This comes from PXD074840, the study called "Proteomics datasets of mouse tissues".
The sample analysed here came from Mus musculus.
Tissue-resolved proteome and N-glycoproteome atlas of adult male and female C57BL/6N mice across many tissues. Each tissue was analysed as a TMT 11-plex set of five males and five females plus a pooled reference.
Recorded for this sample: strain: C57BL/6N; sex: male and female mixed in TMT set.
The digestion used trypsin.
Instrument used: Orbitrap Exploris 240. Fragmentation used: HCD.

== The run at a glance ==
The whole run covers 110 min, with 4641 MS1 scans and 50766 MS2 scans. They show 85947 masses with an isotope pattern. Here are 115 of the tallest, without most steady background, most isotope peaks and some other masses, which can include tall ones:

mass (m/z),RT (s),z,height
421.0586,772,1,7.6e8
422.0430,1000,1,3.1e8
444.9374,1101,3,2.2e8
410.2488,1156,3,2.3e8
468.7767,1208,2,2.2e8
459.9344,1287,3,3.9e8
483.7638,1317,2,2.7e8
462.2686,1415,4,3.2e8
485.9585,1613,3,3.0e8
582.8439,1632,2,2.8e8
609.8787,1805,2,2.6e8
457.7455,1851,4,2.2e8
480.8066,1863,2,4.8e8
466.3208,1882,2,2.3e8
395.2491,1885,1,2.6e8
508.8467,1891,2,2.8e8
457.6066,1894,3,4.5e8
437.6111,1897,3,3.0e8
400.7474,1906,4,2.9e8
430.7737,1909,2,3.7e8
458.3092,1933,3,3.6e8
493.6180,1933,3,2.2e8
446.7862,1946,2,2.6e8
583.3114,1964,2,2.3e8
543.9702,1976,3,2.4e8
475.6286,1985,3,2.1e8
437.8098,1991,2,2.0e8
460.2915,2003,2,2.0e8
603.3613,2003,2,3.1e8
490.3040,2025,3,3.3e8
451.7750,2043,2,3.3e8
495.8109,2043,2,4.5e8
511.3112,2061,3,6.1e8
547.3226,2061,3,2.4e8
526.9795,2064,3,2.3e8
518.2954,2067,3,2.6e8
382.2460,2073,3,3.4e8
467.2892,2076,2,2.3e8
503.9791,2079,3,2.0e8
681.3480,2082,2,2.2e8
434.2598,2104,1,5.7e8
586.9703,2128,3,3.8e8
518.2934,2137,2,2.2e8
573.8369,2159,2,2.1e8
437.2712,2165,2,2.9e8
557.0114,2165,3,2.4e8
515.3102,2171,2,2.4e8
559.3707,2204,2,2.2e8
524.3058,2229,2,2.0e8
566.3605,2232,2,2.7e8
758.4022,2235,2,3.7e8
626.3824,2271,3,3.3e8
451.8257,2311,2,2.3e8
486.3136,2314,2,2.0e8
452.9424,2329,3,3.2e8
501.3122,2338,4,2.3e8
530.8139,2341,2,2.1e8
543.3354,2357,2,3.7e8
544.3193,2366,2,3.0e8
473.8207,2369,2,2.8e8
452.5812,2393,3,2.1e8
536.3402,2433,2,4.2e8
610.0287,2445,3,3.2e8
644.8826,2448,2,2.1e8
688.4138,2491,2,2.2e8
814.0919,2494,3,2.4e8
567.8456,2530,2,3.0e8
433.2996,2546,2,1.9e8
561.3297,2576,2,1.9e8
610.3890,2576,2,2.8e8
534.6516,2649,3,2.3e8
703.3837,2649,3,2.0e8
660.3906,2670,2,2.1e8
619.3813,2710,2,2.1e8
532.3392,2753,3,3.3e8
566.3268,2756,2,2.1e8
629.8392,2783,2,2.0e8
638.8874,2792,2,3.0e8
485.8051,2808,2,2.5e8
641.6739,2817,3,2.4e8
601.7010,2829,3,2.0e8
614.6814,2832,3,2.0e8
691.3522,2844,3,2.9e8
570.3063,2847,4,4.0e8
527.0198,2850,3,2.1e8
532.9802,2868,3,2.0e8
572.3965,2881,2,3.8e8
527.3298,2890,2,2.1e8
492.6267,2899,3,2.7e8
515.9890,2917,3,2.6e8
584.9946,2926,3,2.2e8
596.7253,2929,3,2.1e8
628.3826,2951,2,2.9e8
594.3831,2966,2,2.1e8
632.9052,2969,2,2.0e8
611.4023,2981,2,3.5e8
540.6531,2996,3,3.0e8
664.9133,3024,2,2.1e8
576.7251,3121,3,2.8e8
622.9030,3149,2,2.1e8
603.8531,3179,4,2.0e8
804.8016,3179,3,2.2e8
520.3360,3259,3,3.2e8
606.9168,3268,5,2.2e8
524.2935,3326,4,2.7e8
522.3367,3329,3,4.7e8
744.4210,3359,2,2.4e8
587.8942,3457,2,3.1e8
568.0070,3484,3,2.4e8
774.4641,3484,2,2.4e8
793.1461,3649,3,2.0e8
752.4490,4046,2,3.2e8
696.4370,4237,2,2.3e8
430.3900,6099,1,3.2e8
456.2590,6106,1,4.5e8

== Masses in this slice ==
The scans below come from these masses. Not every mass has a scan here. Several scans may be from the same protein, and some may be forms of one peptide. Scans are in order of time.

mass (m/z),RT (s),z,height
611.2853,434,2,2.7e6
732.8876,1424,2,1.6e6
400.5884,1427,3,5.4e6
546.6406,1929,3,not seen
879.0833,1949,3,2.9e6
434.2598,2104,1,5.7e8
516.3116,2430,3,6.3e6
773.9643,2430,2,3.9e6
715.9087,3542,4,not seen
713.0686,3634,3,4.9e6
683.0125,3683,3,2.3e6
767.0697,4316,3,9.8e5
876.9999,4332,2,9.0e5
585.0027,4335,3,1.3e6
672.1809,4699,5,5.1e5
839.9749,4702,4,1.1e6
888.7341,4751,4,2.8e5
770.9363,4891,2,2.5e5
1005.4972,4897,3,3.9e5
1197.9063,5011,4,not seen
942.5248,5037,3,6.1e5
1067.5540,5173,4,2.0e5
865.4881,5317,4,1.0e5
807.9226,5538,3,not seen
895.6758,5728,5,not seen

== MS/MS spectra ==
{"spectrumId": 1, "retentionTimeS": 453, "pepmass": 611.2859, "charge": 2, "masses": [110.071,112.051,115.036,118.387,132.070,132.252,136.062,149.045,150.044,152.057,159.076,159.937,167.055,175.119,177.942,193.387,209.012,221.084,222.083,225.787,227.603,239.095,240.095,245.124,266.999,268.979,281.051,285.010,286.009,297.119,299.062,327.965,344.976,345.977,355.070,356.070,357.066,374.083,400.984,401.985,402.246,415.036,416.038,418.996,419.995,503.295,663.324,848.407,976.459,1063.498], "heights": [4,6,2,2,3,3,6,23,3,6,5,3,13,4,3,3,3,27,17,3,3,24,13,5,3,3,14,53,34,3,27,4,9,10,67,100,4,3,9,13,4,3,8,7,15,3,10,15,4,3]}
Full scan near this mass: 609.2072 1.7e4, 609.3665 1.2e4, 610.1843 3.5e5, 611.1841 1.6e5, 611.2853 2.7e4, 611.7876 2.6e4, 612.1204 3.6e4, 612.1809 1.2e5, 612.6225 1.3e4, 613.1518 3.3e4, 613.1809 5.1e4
Candidates, best first: unassigned

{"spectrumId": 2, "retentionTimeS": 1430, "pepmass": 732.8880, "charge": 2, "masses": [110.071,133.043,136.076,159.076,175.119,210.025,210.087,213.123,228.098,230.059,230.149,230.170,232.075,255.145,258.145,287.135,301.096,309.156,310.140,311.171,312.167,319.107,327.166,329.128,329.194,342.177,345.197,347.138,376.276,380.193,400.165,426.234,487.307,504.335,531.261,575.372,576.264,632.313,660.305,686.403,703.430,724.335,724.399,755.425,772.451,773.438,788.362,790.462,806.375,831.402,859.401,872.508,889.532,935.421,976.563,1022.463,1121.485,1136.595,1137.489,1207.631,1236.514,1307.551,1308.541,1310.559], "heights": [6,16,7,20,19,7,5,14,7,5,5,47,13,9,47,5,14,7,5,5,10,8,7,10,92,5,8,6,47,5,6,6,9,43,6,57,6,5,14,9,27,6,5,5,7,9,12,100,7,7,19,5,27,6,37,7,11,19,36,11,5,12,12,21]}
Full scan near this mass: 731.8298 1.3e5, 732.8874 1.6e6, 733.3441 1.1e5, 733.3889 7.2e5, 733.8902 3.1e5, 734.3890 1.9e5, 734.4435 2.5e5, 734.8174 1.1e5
Candidates, best first:
* TGVAC(cam)SVSQAQK(tmt): confident, 99%
Peak annotations: Imm-C(cam) (133.043); b2 (159.076); a3 (230.149); cleaved tag (230.170); internal AC(cam) (232.075); b3 (258.145); internal SQA (287.135); internal AC(cam)S-H2O (301.096); b4-H2O (311.171); internal AC(cam)S (319.107); internal C(cam)SV-H2O (329.128); internal C(cam)SV (347.138); y1 (376.276); y2-NH3 (487.307); y2 (504.335); y3 (575.372); y4-NH3 (686.403); y4 (703.430); y5-H2O (772.451); y5-NH3 (773.438); y5 (790.462); y6-NH3 (872.508); y6 (889.532); y7 (976.563); y8 (1136.595); y9 (1207.631)

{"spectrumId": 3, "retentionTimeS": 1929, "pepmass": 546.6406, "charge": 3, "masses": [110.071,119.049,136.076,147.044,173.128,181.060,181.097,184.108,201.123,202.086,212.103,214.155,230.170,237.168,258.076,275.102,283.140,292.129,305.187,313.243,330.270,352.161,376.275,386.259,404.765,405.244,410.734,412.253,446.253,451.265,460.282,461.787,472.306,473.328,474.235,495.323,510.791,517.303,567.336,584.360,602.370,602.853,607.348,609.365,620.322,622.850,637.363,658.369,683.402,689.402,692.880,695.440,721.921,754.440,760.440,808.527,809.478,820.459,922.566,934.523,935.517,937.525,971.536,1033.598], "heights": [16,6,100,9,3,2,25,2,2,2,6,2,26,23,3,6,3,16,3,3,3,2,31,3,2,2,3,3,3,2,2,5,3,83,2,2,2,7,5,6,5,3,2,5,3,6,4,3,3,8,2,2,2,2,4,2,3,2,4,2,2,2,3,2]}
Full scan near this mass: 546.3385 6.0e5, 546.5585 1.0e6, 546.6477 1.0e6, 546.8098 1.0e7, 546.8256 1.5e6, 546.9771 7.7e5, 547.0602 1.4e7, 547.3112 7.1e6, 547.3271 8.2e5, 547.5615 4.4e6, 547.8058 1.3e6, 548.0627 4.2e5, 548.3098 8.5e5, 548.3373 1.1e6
Candidates, best first: unassigned

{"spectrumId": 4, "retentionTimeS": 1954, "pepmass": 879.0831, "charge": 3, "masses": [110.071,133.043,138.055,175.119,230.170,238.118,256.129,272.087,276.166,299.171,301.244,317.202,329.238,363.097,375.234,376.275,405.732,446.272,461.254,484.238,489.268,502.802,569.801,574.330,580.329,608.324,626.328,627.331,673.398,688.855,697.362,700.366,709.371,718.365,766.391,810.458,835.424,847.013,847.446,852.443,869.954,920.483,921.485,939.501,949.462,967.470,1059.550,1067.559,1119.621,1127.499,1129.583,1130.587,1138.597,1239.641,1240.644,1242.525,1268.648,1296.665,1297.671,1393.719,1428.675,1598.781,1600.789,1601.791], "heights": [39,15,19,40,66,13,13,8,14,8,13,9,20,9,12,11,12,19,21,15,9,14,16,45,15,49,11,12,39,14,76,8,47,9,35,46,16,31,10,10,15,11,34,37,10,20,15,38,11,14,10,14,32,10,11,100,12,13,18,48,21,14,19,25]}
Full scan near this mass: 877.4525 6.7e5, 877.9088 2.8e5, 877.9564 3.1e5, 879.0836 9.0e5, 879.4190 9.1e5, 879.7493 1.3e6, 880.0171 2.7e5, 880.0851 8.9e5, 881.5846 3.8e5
Candidates, best first:
* (tmt)-SSGFTGNSC(cam)DPGTAQEHVQAVTR: confident, 99%
Peak annotations: Imm-H (110.071); Imm-C(cam) (133.043); y1 (175.119); cleaved tag (230.170); internal PGT-H2O (238.118); internal PGT (256.129); y2 (276.166); internal VQA (299.171); b1 (317.202); internal SC(cam)D (363.097); y3 (375.234); y7++ (405.732); y4 (446.272); b3 (461.254); y10++ (569.801); y5 (574.330); a4 (580.329); b4 (608.324); y6 (673.398); y13-NH3++ (688.855); y13++ (697.362); b5 (709.371); b6 (766.391); y7 (810.458); y8-H2O (921.485); y8 (939.501); b8-H2O (949.462); b8 (967.470); y9 (1067.559); b9 (1127.499); y10 (1138.597); y11 (1239.641); y11 iso1 (1240.644); b10 (1242.525); y12 (1296.665); y12 iso1 (1297.671); y13 (1393.719)

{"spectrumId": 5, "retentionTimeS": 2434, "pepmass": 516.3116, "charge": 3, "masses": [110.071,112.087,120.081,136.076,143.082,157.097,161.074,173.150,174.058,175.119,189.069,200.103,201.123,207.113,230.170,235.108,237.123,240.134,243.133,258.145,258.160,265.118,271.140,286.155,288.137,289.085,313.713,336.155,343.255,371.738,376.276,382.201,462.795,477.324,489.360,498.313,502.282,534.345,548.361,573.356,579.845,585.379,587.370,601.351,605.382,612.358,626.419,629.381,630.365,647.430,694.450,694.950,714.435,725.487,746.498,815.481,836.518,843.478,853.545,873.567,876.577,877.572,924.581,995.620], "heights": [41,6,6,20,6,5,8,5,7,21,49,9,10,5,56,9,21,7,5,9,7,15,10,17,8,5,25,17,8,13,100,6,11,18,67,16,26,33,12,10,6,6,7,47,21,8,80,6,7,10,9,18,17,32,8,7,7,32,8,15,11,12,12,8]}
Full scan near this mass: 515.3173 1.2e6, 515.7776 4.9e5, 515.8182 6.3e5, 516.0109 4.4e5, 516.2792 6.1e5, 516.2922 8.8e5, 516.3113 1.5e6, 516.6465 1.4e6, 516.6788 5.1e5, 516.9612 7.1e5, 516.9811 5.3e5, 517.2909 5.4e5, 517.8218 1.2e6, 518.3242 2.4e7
Candidates, best first:
* (tmt)-SGQVLEVAGTK(tmt): confident, 99%
Peak annotations: cleaved tag (230.170); y1 (376.276); y2 (477.324); b3 (502.282); y3 (534.345); a4 (573.356); y4-H2O (587.370); b4 (601.351); y4 (605.382); b5 (714.435); y6-H2O (815.481); b6 (843.478)

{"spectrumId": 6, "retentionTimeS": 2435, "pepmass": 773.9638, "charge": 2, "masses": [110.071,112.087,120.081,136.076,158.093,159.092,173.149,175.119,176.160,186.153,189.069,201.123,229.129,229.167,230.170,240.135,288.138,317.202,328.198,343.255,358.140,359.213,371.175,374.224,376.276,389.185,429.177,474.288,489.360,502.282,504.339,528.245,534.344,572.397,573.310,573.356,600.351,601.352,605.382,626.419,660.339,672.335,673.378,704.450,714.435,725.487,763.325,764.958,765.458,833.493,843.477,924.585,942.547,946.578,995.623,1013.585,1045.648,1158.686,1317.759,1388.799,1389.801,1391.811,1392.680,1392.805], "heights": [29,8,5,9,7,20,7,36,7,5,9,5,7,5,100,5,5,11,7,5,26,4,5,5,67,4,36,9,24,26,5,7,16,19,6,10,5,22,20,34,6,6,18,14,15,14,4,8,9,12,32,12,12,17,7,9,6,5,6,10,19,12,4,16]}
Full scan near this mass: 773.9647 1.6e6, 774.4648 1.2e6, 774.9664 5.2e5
Same neutral mass as scan 5, at another charge and at about the same time. Recurring here: that scan's b3, b4, b5, b6, y1, y3 and y4.
Candidates, best first:
* (tmt)-SGQVLEVAGTK(tmt): confident, 99%
Peak annotations: cleaved tag (230.170); b1 (317.202); b2 (374.224); y1 (376.276); a3 (474.288); b3 (502.282); y3 (534.344); a4 (573.356); b4 (601.352); y4 (605.382); y5 (704.450); b5 (714.435); p-H2O++ (764.958); p-NH3++ (765.458); y6 (833.493); b6 (843.477); b7 (942.547); y7 (946.578); b8 (1013.585); y8 (1045.648)

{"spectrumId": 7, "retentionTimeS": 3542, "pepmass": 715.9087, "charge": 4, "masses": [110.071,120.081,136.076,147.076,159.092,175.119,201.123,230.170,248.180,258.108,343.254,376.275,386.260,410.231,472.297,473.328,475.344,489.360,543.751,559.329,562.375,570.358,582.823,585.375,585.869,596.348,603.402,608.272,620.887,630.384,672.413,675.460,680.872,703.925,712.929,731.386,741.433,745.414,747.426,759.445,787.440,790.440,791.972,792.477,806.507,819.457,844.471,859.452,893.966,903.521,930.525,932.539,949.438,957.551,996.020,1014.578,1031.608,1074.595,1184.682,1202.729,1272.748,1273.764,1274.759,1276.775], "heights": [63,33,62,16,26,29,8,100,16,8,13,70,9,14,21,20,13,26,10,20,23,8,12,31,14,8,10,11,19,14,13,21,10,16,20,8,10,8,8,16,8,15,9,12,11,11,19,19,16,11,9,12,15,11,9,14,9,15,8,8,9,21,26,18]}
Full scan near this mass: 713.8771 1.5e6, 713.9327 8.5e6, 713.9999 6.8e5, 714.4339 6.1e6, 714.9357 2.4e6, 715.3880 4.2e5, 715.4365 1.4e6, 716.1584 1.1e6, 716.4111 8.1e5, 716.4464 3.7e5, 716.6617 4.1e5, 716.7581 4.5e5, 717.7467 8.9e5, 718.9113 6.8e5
Candidates, best first:
* (tmt)-LTDISVTDPEK(tmt)YPHMLSVK(tmt): confident, 99%
Peak annotations: Imm-H (110.071); Imm-Y (136.076); cleaved tag (230.170); b1 (343.254); y1 (376.275); y2 (475.344); b3 (559.329); y3 (562.375); y11+++ (596.348); b4 (672.413); y4 (675.460); b5-H2O (741.433); internal PEK(tmt)Y (747.426); b5 (759.445); y5 (806.507); internal PEK(tmt)YP (844.471); b8 (1074.595)

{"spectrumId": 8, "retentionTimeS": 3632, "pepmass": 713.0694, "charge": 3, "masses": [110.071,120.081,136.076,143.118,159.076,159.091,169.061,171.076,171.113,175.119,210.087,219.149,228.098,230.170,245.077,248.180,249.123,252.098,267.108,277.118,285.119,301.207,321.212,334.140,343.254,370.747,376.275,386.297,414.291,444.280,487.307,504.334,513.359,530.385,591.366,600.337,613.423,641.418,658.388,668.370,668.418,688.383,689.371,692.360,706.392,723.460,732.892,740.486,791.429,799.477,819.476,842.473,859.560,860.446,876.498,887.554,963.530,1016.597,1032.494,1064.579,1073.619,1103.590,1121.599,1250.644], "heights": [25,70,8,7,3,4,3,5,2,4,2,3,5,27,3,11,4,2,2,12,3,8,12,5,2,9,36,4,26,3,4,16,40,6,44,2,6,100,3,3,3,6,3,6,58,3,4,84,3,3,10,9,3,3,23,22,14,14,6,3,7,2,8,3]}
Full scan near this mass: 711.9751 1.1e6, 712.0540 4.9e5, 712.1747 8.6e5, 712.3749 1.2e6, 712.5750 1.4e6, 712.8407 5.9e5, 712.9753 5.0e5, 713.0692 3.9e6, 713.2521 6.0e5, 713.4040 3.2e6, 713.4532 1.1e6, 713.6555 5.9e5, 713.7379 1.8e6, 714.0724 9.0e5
Candidates, best first:
* (tmt)-AIVQVFEGTSGIDSQK(tmt): confident, 99%
Peak annotations: Imm-F (120.081); internal GI-CO (143.118); internal GT (159.076); internal GI (171.113); cleaved tag (230.170); internal FE-CO (249.123); internal FE (277.118); b1 (301.207); internal FEG (334.140); y1 (376.275); a2 (386.297); b2 (414.291); y2-NH3 (487.307); y2 (504.334); b3 (513.359); y3 (591.366); a4 (613.423); b4 (641.418); y4-H2O (688.383); y4-NH3 (689.371); y4 (706.392); b5-NH3 (723.460); b5 (740.486); y5 (819.476); a6 (859.560); y6 (876.498); b6 (887.554); y7 (963.530); b7 (1016.597); y8 (1064.579); b8 (1073.619); y9-H2O (1103.590); y9 (1121.599); y10 (1250.644)

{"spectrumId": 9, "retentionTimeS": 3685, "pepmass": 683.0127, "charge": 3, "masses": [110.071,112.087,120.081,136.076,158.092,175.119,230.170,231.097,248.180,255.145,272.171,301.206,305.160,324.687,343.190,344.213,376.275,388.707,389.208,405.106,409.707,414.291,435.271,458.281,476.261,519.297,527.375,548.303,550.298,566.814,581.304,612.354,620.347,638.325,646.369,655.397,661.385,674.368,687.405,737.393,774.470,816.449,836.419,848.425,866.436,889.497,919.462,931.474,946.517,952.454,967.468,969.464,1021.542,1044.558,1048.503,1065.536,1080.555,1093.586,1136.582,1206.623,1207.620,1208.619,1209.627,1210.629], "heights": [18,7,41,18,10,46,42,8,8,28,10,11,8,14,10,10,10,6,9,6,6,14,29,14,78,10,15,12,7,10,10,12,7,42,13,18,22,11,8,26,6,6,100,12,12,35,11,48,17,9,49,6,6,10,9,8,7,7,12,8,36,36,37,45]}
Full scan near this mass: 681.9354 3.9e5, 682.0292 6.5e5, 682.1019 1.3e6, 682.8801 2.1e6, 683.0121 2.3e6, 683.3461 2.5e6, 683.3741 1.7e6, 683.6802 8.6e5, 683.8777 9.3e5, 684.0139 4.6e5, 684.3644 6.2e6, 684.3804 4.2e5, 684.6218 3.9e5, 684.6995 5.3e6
Candidates, best first:
* (tmt)-STTTTDMITEVGTAFSR: confident, 99%
Peak annotations: Imm-R-NH3 (112.087); Imm-F (120.081); y1-NH3 (158.092); y1 (175.119); cleaved tag (230.170); b3 (519.297); y5 (581.304); b4 (620.347); y6 (638.325); y7 (737.393); b6 (836.419); y8-H2O (848.425); y8 (866.436); b7 (967.468)

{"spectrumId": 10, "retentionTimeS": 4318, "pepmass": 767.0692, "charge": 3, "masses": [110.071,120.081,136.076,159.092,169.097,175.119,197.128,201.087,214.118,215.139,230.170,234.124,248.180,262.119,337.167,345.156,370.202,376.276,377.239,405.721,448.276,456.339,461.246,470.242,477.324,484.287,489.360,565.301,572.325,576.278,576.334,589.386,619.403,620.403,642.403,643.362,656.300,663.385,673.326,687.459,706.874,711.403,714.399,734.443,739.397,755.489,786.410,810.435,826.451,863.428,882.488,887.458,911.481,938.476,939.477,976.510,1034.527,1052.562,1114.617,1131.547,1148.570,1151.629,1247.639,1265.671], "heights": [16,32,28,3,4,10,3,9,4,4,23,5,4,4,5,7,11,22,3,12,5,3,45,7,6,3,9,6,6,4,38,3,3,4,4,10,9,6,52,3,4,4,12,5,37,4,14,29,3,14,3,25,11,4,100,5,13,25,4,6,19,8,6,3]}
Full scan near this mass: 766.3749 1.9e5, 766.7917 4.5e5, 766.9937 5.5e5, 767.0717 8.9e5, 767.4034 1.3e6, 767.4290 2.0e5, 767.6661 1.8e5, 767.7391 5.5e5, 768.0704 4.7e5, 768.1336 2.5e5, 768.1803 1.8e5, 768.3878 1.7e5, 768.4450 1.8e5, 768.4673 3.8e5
Candidates, best first:
* (tmt)-FAQYAEIVNFTLPDGTQR: confident, 99%
Peak annotations: Imm-F (120.081); Imm-Y (136.076); y1 (175.119); internal TL-H2O (197.128); internal AE (201.087); internal VN (214.118); internal TL (215.139); cleaved tag (230.170); internal NF-CO (234.124); internal NF (262.119); y6++ (337.167); b1 (377.239); b2 (448.276); y4 (461.246); y5 (576.278); b3 (576.334); y6-NH3 (656.300); y6 (673.326); a4 (711.403); b4 (739.397); y7 (786.410); b5 (810.435); y8 (887.458); a6 (911.481); b6 (939.477); y9 (1034.527); b7 (1052.562); y10-NH3 (1131.547); y10 (1148.570); b8 (1151.629); y11 (1247.639); b9 (1265.671)

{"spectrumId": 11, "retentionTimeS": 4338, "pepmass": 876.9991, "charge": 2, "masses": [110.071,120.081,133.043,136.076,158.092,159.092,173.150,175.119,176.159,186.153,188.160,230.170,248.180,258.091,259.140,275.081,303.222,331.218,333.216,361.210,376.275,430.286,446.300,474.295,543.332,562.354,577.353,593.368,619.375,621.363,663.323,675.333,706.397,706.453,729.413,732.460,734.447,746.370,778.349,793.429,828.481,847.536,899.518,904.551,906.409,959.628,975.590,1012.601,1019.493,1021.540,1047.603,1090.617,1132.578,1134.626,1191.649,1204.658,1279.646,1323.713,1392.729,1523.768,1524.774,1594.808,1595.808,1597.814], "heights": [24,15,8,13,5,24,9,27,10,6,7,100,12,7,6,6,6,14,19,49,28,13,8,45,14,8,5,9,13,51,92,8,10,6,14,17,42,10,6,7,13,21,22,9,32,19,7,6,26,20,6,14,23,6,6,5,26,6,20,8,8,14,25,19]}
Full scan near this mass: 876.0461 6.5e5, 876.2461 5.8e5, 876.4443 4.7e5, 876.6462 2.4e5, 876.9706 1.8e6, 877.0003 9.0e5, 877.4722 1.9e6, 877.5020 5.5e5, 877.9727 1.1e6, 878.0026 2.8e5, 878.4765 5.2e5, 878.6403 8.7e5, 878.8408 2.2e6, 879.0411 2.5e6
Candidates, best first:
* (tmt)-TVFESLDLGWK(tmt): confident, 99%
Peak annotations: Imm-F (120.081); Imm-W (159.092); cleaved tag (230.170); a1 (303.222); b1 (331.218); y1 (376.275); b2 (430.286); y2 (562.354); b3 (577.353); y3 (619.375); b4 (706.397); y4 (732.460); b5 (793.429); b7 (1021.540); y7 (1047.603); b8 (1134.626); b9 (1191.649); y9 (1323.713)

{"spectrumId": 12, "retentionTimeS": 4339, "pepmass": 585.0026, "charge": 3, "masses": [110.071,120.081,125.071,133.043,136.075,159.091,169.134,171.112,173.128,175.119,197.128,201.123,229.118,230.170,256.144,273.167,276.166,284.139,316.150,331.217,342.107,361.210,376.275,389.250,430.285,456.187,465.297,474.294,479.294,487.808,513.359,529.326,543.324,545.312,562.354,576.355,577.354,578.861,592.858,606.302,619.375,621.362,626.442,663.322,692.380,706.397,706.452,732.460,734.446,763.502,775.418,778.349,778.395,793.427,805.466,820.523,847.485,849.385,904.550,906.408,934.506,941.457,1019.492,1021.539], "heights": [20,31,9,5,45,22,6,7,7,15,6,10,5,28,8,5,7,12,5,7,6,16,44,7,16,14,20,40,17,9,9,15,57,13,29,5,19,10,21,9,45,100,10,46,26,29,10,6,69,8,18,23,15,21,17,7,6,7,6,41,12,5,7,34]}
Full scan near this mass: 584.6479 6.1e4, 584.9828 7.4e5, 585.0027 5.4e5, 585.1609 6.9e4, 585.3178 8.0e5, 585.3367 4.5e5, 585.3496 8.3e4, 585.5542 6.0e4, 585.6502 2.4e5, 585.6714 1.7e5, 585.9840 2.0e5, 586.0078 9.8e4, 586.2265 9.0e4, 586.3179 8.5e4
The same neutral mass as scan 11, at another charge and at about the same time. Shared peaks include scan 11's b3, b4, b5, b7, y1, y2, y3 and y4.
Candidates, best first:
* (tmt)-TVFESLDLGWK(tmt): confident, 99%
Peak annotations: Imm-F (120.081); Imm-W (159.091); cleaved tag (230.170); y2-NH3++ (273.167); internal SLD (316.150); b1 (331.217); y1 (376.275); b2 (430.285); y2 (562.354); b3 (577.354); y3 (619.375); b4 (706.397); y4 (732.460); b5-H2O (775.418); b5 (793.427); y5 (847.485); b7 (1021.539)
Looks chimeric with: (tmt)-MLFLLGADGGC(cam)ITR, charge 3, m/z 584.98; its peaks: y1 (175.119); y2 (276.166); y3 (389.250); b2 (474.294); y5 (606.302); b3 (621.362); y6 (663.322); b4 (734.446); y7 (778.349); y8 (849.385); b6 (904.550); y9 (906.408); y10 (1019.492)

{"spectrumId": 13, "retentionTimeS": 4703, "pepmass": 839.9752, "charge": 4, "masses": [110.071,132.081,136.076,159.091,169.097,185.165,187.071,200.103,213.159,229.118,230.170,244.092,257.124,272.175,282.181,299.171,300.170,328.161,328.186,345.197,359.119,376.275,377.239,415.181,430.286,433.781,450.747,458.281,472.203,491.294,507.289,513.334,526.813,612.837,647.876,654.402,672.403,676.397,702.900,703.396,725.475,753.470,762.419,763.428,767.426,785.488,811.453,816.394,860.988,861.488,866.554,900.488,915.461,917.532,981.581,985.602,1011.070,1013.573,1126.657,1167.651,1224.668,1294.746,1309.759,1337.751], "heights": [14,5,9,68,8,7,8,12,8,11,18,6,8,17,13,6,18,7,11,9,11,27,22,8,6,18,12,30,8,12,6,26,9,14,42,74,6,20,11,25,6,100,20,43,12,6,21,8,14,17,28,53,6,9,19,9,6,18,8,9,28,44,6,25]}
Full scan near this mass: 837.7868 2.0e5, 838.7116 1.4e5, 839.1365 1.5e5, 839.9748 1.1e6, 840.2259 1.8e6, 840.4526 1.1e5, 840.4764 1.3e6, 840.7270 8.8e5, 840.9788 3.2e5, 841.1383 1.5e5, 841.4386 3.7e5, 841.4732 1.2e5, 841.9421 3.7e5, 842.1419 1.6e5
Candidates, best first:
* (tmt)-DIPVVIDADGLWLVAQQPALIHSYHK(tmt): confident, 99%
Peak annotations: Imm-H (110.071); Imm-Y (136.076); Imm-W (159.091); internal PA (169.097); internal VI-CO (185.165); internal DA (187.071); internal AQ (200.103); internal VI (213.159); internal ID (229.118); cleaved tag (230.170); internal ADG (244.092); internal QQ (257.124); internal LW-CO (272.175); internal PAL (282.181); internal VAQ (299.171); internal LW (300.170); internal AQQ (328.161); internal VID (328.186); b1 (345.197); internal DADG (359.119); y1 (376.275); internal IDAD (415.181); a2 (430.286); y5++ (450.747); b2 (458.281); y6++ (507.289); y2 (513.334); y9++ (647.876); b4 (654.402); y3 (676.397); y10-H2O++ (702.900); y10-NH3++ (703.396); a5 (725.475); b5 (753.470); y4 (763.428); y11-NH3++ (767.426); y12++ (811.453); y13++ (860.988); y13++ iso1 (861.488); b6 (866.554); y5 (900.488); y14++ (917.532); b7 (981.581); y6 (1013.573); y7 (1126.657); b9 (1167.651); b10 (1224.668); y9 (1294.746); a11 (1309.759); b11 (1337.751)
Looks chimeric with: (tmt)-VQDDEVGDGTTSVTVLAAELLR, charge 3, m/z 839.78; its peaks: y6 (672.403); y7 (785.488); b5 (816.394); b6 (915.461); y9 (985.602)

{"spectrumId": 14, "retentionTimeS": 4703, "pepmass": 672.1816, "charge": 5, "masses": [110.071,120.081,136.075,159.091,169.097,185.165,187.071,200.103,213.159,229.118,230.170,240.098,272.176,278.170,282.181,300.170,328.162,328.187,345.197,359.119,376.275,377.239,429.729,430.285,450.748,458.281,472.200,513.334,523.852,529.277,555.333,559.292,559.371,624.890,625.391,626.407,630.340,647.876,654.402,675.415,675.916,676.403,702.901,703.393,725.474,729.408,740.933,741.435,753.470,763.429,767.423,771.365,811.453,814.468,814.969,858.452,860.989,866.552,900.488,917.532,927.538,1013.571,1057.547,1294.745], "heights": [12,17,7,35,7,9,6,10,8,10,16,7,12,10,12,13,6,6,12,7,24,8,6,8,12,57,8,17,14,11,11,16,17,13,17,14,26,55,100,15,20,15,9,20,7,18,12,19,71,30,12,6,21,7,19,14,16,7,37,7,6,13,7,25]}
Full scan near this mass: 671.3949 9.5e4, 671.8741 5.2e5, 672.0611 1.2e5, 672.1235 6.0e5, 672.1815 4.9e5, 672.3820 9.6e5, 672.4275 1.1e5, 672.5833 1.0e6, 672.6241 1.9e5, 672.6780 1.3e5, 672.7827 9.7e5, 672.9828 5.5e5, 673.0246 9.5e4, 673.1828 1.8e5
Same neutral mass as scan 13, in a different charge state and at about the same time. Shared peaks include that scan's y5, y5++, y6, y9, y9++, y12++, y13++ and y14++.
Candidates, best first:
* (tmt)-DIPVVIDADGLWLVAQQPALIHSYHK(tmt): confident, 99%
Peak annotations: Imm-H (110.071); Imm-Y (136.075); Imm-W (159.091); internal PA (169.097); internal VI-CO (185.165); internal DA (187.071); internal AQ (200.103); internal VI (213.159); internal ID (229.118); cleaved tag (230.170); internal LW-CO (272.176); internal PAL (282.181); internal LW (300.170); internal AQQ (328.162); internal VID (328.187); b1 (345.197); internal DADG (359.119); y1 (376.275); a2 (430.285); y5++ (450.748); b2 (458.281); y2 (513.334); b3 (555.333); a4 (626.407); y9++ (647.876); b4 (654.402); y3 (676.403); y10-H2O++ (702.901); y10-NH3++ (703.393); a5 (725.474); b5 (753.470); y4 (763.429); y11-NH3++ (767.423); y12++ (811.453); y13++ (860.989); b6 (866.552); y5 (900.488); y14++ (917.532); y6 (1013.571); y9 (1294.745)
Looks chimeric with: (tmt)-NATNVEQAFMTMAAEIK(tmt)K(tmt), charge 4, m/z 671.87; its peaks: b4 (630.340); b5 (729.408); b6 (858.452); b8 (1057.547)

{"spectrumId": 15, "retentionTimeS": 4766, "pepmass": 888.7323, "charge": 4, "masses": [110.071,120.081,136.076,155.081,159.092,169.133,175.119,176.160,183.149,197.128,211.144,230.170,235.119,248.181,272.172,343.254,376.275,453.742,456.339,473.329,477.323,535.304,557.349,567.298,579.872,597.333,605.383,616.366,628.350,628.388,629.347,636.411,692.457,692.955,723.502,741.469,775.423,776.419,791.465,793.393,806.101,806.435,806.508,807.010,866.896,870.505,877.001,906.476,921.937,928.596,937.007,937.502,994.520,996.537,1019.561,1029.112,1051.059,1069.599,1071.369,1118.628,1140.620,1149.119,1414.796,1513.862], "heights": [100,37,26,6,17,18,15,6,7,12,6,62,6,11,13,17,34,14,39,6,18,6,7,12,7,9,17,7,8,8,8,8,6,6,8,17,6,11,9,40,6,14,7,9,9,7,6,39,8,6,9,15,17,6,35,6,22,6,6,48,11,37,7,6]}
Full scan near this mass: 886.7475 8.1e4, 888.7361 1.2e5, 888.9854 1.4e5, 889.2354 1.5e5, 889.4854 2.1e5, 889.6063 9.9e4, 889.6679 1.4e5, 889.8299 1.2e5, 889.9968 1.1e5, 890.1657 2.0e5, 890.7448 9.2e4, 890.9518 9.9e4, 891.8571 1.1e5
Candidates, best first:
* (tmt)-SYSPELIVHPVLDSSNAVEEVEK(tmt)WLPR: confident, 99%
Peak annotations: Imm-H (110.071); Imm-Y (136.076); Imm-W (159.092); internal PV-CO (169.133); y1 (175.119); internal LP-CO (183.149); internal PV (197.128); internal LP (211.144); cleaved tag (230.170); internal HP (235.119); y2 (272.172); b3 (567.298); b9++ (628.350); b5 (793.393); b6 (906.476); y5 (928.596); y14++ (937.007); y14++ iso1 (937.502); y15++ (994.520); b7 (1019.561); y16++ (1051.059); b8 (1118.628); y18-NH3++ (1140.620); y18++ (1149.119); y9 (1414.796); y10 (1513.862)

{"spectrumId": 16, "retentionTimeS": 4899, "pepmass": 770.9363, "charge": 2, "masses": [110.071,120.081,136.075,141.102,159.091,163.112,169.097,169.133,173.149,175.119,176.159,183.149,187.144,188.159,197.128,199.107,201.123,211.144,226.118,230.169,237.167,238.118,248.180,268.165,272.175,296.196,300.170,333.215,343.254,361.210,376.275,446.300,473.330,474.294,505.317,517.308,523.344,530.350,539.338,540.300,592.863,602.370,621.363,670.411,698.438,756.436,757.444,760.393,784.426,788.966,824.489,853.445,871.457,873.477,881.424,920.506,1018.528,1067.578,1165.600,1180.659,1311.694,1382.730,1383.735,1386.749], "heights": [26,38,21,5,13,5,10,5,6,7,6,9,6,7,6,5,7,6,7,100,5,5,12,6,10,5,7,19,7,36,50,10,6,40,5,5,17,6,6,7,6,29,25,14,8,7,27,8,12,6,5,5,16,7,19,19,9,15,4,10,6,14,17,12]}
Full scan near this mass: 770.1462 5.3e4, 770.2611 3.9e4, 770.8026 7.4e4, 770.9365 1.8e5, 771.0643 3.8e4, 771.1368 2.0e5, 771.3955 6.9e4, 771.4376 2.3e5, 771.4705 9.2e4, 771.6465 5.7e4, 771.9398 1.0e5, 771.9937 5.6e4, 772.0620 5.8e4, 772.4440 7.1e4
Candidates, best first:
* (tmt)-MLFYSFFK(tmt): confident, 99%
Peak annotations: Imm-F (120.081); Imm-Y (136.075); cleaved tag (230.169); a1 (333.215); b1 (361.210); y1 (376.275); a2 (446.300); b2 (474.294); y2 (523.344); b3 (621.363); y3 (670.411); a4 (756.436); y4 (757.444); b4 (784.426); b5-H2O (853.445); b5 (871.457); y5 (920.506); b6 (1018.528); y6 (1067.578); b7 (1165.600); y7 (1180.659)

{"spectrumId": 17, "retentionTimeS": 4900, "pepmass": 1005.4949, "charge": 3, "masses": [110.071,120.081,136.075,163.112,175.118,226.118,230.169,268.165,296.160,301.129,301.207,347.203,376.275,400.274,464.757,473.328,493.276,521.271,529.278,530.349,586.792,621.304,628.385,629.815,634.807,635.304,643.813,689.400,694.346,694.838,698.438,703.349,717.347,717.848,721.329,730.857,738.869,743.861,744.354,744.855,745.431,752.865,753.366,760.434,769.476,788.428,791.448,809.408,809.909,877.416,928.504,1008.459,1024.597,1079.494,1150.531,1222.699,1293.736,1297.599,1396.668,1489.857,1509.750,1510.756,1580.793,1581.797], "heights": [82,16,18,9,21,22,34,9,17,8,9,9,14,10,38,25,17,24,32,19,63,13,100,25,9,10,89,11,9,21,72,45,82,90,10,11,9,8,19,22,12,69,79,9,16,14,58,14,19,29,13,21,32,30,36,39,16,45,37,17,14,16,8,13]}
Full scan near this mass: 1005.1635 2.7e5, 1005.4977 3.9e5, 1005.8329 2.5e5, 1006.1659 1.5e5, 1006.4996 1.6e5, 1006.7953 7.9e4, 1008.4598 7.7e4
Candidates, best first:
* (tmt)-AVLDYHEDNFAIVFAAMGVNMETAR at M+1: confident, 99%
Peak annotations: Imm-H (110.071); Imm-F (120.081); Imm-Y (136.075); y1 (175.118); cleaved tag (230.169); internal YH (301.129); b1 (301.207); y3 (347.203); b2 (400.274); b6++ (464.757); b7++ (529.278); b8++ (586.792); b4 (628.385); b9-H2O++ (634.807); b9-NH3++ (635.304); b9++ (643.813); b10++ (717.347); b10++ iso1 (717.848); y6 (721.329); b11-H2O++ (743.861); b11-NH3++ (744.354); b11-NH3++ iso1 (744.855); b11++ (752.865); b11++ iso1 (753.366); b5 (791.448); b12++ (809.408); b12++ iso1 (809.909); y8 (877.416); b6 (928.504); y9 (1008.459); y10 (1079.494); y11 (1150.531); y12 (1297.599); y13 (1396.668); y14 (1509.750); y14 iso1 (1510.756); y15 (1580.793); y15 iso1 (1581.797)

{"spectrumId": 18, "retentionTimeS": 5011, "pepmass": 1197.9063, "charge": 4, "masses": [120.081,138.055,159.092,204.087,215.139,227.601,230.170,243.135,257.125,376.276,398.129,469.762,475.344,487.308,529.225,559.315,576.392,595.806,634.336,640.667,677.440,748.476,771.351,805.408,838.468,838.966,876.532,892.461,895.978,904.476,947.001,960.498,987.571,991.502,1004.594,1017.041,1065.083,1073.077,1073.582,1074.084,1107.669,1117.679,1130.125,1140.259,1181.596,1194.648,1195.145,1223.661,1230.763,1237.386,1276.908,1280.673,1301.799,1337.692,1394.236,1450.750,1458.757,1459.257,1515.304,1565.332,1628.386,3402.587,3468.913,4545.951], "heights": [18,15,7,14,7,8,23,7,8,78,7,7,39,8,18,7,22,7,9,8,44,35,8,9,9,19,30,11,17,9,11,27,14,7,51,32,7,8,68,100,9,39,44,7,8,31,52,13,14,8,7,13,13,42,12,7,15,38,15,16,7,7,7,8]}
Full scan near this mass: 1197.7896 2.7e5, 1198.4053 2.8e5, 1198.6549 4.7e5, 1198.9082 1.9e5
Candidates, best first:
* (tmt)-TGVAC(cam)SVSQAQK(tmt)DELILEGNDIELVSNSAALIQQATTVK(tmt): confident, 99%
Peak annotations: internal EL-CO (215.139); cleaved tag (230.170); internal EL (243.135); internal QQ (257.125); y1 (376.276); y2 (475.344); b3 (487.308); y3 (576.392); y4 (677.440); y5 (748.476); b6 (805.408); b12++ (838.468); y6 (876.532); b13++ (895.978); b7 (904.476); b14++ (960.498); y7-NH3 (987.571); b8 (991.502); y7 (1004.594); b15++ (1017.041); b16++ (1073.582); b16++ iso1 (1074.084); y8 (1117.679); b17++ (1130.125); b18++ (1194.648); b18++ iso1 (1195.145); y9 (1230.763); y10 (1301.799); b21++ (1337.692); b22++ (1394.236); b23++ (1458.757); b23++ iso1 (1459.257); b24++ (1515.304)

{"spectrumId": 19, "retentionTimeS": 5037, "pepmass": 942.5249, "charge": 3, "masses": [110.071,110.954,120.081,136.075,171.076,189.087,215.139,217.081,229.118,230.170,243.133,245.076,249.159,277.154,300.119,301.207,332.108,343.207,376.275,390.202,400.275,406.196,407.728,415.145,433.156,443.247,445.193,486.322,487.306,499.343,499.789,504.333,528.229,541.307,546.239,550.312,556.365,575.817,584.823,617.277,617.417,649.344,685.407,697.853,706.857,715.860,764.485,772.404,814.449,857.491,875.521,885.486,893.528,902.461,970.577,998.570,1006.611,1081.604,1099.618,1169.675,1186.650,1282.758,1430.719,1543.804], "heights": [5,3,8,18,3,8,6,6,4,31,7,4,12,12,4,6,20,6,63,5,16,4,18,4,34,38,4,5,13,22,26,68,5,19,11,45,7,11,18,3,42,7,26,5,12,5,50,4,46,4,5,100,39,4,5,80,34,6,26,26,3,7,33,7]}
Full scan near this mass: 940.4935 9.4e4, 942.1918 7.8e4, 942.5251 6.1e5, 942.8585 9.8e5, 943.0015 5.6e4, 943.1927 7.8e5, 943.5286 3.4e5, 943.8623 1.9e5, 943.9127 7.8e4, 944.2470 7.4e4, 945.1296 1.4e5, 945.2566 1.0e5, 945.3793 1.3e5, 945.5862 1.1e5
Candidates, best first:
* (tmt)-AVVGEEALTSEDLLYLEFLQK(tmt): confident, 99%
Peak annotations: Imm-F (120.081); Imm-Y (136.075); internal TS-H2O (171.076); internal TS (189.087); internal LT (215.139); internal SE (217.081); internal DL (229.118); cleaved tag (230.170); internal LE (243.133); internal ED (245.076); internal LY-CO (249.159); internal LY (277.154); b1 (301.207); internal SED (332.108); y1 (376.275); internal LEF (390.202); b2 (400.275); internal YLE (406.196); internal TSED (433.156); internal SEDL (445.193); y2-H2O (486.322); y2-NH3 (487.306); b3 (499.343); y2 (504.333); b4 (556.365); y3 (617.417); b5 (685.407); y4 (764.485); b6 (814.449); a7 (857.491); y5-H2O (875.521); b7 (885.486); y5 (893.528); a8 (970.577); b8 (998.570); y6 (1006.611); b9-H2O (1081.604); b9 (1099.618); y7 (1169.675); b10 (1186.650); y8 (1282.758); b12 (1430.719); b13 (1543.804)

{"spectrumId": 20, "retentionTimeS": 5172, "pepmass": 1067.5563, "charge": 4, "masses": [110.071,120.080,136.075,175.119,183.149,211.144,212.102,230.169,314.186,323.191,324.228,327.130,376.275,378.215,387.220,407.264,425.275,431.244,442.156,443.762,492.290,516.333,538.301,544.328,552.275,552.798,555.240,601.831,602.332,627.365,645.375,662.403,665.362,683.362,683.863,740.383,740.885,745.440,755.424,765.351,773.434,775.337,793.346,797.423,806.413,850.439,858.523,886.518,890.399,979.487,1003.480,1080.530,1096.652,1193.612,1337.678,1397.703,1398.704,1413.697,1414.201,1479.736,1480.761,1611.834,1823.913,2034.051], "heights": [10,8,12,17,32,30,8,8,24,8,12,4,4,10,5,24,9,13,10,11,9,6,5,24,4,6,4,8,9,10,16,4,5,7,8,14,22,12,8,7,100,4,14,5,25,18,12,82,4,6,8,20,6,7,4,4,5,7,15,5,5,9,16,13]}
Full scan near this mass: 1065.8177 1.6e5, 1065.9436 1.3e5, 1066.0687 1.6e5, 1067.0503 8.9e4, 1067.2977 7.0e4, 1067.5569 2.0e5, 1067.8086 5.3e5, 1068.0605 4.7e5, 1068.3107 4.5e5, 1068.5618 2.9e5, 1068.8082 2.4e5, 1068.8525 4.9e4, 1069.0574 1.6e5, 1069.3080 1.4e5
Candidates, best first:
* (tmt)-GGSITQIPILTMPNDDITHPIPDLTGFITEGQIYVDR: confident, 99%
Peak annotations: Imm-H (110.071); Imm-F (120.080); Imm-Y (136.075); y1 (175.119); internal IP-CO (183.149); internal IP (211.144); internal PN (212.102); cleaved tag (230.169); internal IPI (324.228); internal PND (327.130); internal PILT (425.275); b3 (431.244); internal PNDD (442.156); a4 (516.333); b4 (544.328); y4 (552.275); internal PNDDI (555.240); b5-H2O (627.365); b5 (645.375); y5 (665.362); a6 (745.440); b6-H2O (755.424); b6 (773.434); y14++ (806.413); y7 (850.439); a7 (858.523); b7 (886.518); y8 (979.487); y9 (1080.530); b9 (1096.652); y10 (1193.612); y12 (1397.703); y12 iso1 (1398.704); y25++ (1413.697); y25++ iso1 (1414.201); y14 (1611.834); y16 (1823.913); y18 (2034.051)

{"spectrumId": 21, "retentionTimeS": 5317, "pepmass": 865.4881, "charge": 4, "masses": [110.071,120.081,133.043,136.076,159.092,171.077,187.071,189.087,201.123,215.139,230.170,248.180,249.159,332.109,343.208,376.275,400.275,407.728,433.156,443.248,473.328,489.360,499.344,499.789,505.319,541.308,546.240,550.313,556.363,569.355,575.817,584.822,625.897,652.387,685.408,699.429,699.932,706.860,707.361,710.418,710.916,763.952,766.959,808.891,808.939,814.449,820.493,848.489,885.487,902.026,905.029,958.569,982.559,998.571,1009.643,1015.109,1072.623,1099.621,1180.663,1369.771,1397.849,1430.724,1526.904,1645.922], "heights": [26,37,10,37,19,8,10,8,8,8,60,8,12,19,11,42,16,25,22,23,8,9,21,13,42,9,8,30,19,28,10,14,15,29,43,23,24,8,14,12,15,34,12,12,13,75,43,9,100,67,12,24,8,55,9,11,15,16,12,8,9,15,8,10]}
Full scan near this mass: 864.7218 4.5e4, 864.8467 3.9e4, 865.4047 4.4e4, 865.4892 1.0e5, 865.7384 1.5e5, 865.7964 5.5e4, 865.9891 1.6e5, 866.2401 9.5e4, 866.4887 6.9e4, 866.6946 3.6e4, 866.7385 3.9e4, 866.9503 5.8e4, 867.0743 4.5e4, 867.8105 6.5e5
Compared with scan 19, this peptide measures about 633.37 Da heavier. Recurring here: scan 19's b4, b5, b6, b7, b8, b9, b12 and y1. Moved by the same mass: that scan's y4 to 1397.849 (y7 here), y5 to 1526.904 (y8 here).
Candidates, best first:
* (tmt)-AVVGEEALTSEDLLYLEFLQK(tmt)FEK(tmt): confident, 99%
Peak annotations: Imm-F (120.081); Imm-Y (136.076); internal TS-H2O (171.077); internal GE (187.071); internal TS (189.087); internal LT (215.139); cleaved tag (230.170); internal SED (332.109); y1 (376.275); b2 (400.275); internal TSED (433.156); b3 (499.344); y2 (505.319); b4 (556.363); y5++ (569.355); y6++ (625.897); y3 (652.387); b5 (685.408); y7++ (699.429); y7++ iso1 (699.932); y8++ (763.952); b6 (814.449); y9++ (820.493); b7 (885.487); y10++ (902.026); y11++ (958.569); b8 (998.571); y4 (1009.643); y12++ (1015.109); y13++ (1072.623); b9 (1099.621); y15++ (1180.663); y7 (1397.849); b12 (1430.724); y8 (1526.904)

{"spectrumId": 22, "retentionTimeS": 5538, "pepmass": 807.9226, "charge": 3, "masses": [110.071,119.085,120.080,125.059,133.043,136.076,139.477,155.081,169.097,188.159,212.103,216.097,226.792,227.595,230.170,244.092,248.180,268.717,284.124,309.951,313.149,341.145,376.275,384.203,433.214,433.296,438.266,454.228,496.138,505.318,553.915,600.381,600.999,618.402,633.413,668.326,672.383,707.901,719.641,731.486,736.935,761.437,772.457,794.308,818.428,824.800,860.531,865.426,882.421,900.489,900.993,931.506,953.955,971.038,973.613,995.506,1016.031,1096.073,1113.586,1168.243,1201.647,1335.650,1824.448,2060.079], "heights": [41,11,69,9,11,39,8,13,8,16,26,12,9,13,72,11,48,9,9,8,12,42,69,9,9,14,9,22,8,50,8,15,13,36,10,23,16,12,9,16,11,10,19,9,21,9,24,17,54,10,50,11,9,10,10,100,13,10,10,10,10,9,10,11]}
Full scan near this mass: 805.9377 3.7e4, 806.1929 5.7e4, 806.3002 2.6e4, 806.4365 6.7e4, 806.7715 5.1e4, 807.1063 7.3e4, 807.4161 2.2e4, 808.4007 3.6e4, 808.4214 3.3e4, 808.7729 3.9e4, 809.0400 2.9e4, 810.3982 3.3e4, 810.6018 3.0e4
Candidates, best first: none found

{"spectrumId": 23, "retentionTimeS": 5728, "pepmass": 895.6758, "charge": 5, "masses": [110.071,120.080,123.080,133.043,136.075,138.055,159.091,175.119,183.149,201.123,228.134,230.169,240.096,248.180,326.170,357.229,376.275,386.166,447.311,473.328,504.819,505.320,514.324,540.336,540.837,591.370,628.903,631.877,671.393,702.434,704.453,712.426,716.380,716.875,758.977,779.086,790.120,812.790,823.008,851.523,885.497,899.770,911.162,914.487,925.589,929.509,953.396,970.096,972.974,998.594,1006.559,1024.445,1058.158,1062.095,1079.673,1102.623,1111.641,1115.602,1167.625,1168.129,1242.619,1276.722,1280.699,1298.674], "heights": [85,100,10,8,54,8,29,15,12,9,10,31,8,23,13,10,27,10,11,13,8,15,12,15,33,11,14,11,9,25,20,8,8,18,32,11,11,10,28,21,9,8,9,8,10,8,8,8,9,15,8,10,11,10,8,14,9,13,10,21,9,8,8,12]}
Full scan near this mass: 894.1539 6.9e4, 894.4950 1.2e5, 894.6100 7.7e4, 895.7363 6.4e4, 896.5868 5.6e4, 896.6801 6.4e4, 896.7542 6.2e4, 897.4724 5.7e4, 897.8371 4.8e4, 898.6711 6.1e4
Candidates, best first: unknown

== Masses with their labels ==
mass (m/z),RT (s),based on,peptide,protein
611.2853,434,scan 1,unknown,-
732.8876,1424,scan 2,TGVAC(cam)SVSQAQK(tmt),Rpl9
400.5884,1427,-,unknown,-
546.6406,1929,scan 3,unknown,-
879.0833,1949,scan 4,(tmt)-SSGFTGNSC(cam)DPGTAQEHVQAVTR,Atp6v1b1
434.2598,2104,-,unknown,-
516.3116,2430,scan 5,(tmt)-SGQVLEVAGTK(tmt),Atp6v1b1
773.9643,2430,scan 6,(tmt)-SGQVLEVAGTK(tmt),Atp6v1b1
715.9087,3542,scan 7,(tmt)-LTDISVTDPEK(tmt)YPHMLSVK(tmt),Lsm2
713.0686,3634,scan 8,(tmt)-AIVQVFEGTSGIDSQK(tmt),Atp6v1b1
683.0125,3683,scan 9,(tmt)-STTTTDMITEVGTAFSR,Naxd
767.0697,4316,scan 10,(tmt)-FAQYAEIVNFTLPDGTQR,Atp6v1b1
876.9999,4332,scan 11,(tmt)-TVFESLDLGWK(tmt),Atp6v1b1
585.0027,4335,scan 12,(tmt)-TVFESLDLGWK(tmt),Atp6v1b1
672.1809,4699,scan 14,(tmt)-DIPVVIDADGLWLVAQQPALIHSYHK(tmt),Naxd
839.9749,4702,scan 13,(tmt)-DIPVVIDADGLWLVAQQPALIHSYHK(tmt),Naxd
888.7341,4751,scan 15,(tmt)-SYSPELIVHPVLDSSNAVEEVEK(tmt)WLPR,Naxd
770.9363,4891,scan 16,(tmt)-MLFYSFFK(tmt),Lsm2
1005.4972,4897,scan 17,(tmt)-AVLDYHEDNFAIVFAAMGVNMETAR at M+1,Atp6v1b1
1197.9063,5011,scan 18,(tmt)-TGVAC(cam)SVSQAQK(tmt)DELILEGNDIELVSNSAALIQQATTVK(tmt),Rpl9
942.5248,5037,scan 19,(tmt)-AVVGEEALTSEDLLYLEFLQK(tmt),Atp6v1b1
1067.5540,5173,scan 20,(tmt)-GGSITQIPILTMPNDDITHPIPDLTGFITEGQIYVDR,Atp6v1b1
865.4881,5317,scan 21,(tmt)-AVVGEEALTSEDLLYLEFLQK(tmt)FEK(tmt),Atp6v1b1
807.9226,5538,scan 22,unknown,-
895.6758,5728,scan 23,unknown,-

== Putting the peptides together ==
- Scans 2 and 18: 2 peptides of Large ribosomal subunit protein uL6 (Rpl9, P51410). These scans cover residues 130-168 of its 192 residues.
- Scans 4, 5, 6, 8, 10, 11, 12, 17, 19, 20 and 21: 9 peptides of V-type proton ATPase subunit B, kidney isoform (Atp6v1b1, Q91YH6). These scans cover residues 9-31, 59-103, 212-236, 339-375, 431-454 and 466-476 of its 513 residues.
- Scans 7 and 16: 2 peptides of U6 snRNA-associated Sm-like protein LSm2 (Lsm2, O35900). These scans cover residues 1-8 and 40-58 of its 95 residues.
- Scans 9, 13, 14 and 15: 3 peptides of ATP-dependent (S)-NAD(P)H-hydrate dehydratase (Naxd, Q9CZ42). These scans cover residues 114-140, 171-196 and 323-339 of its 343 residues.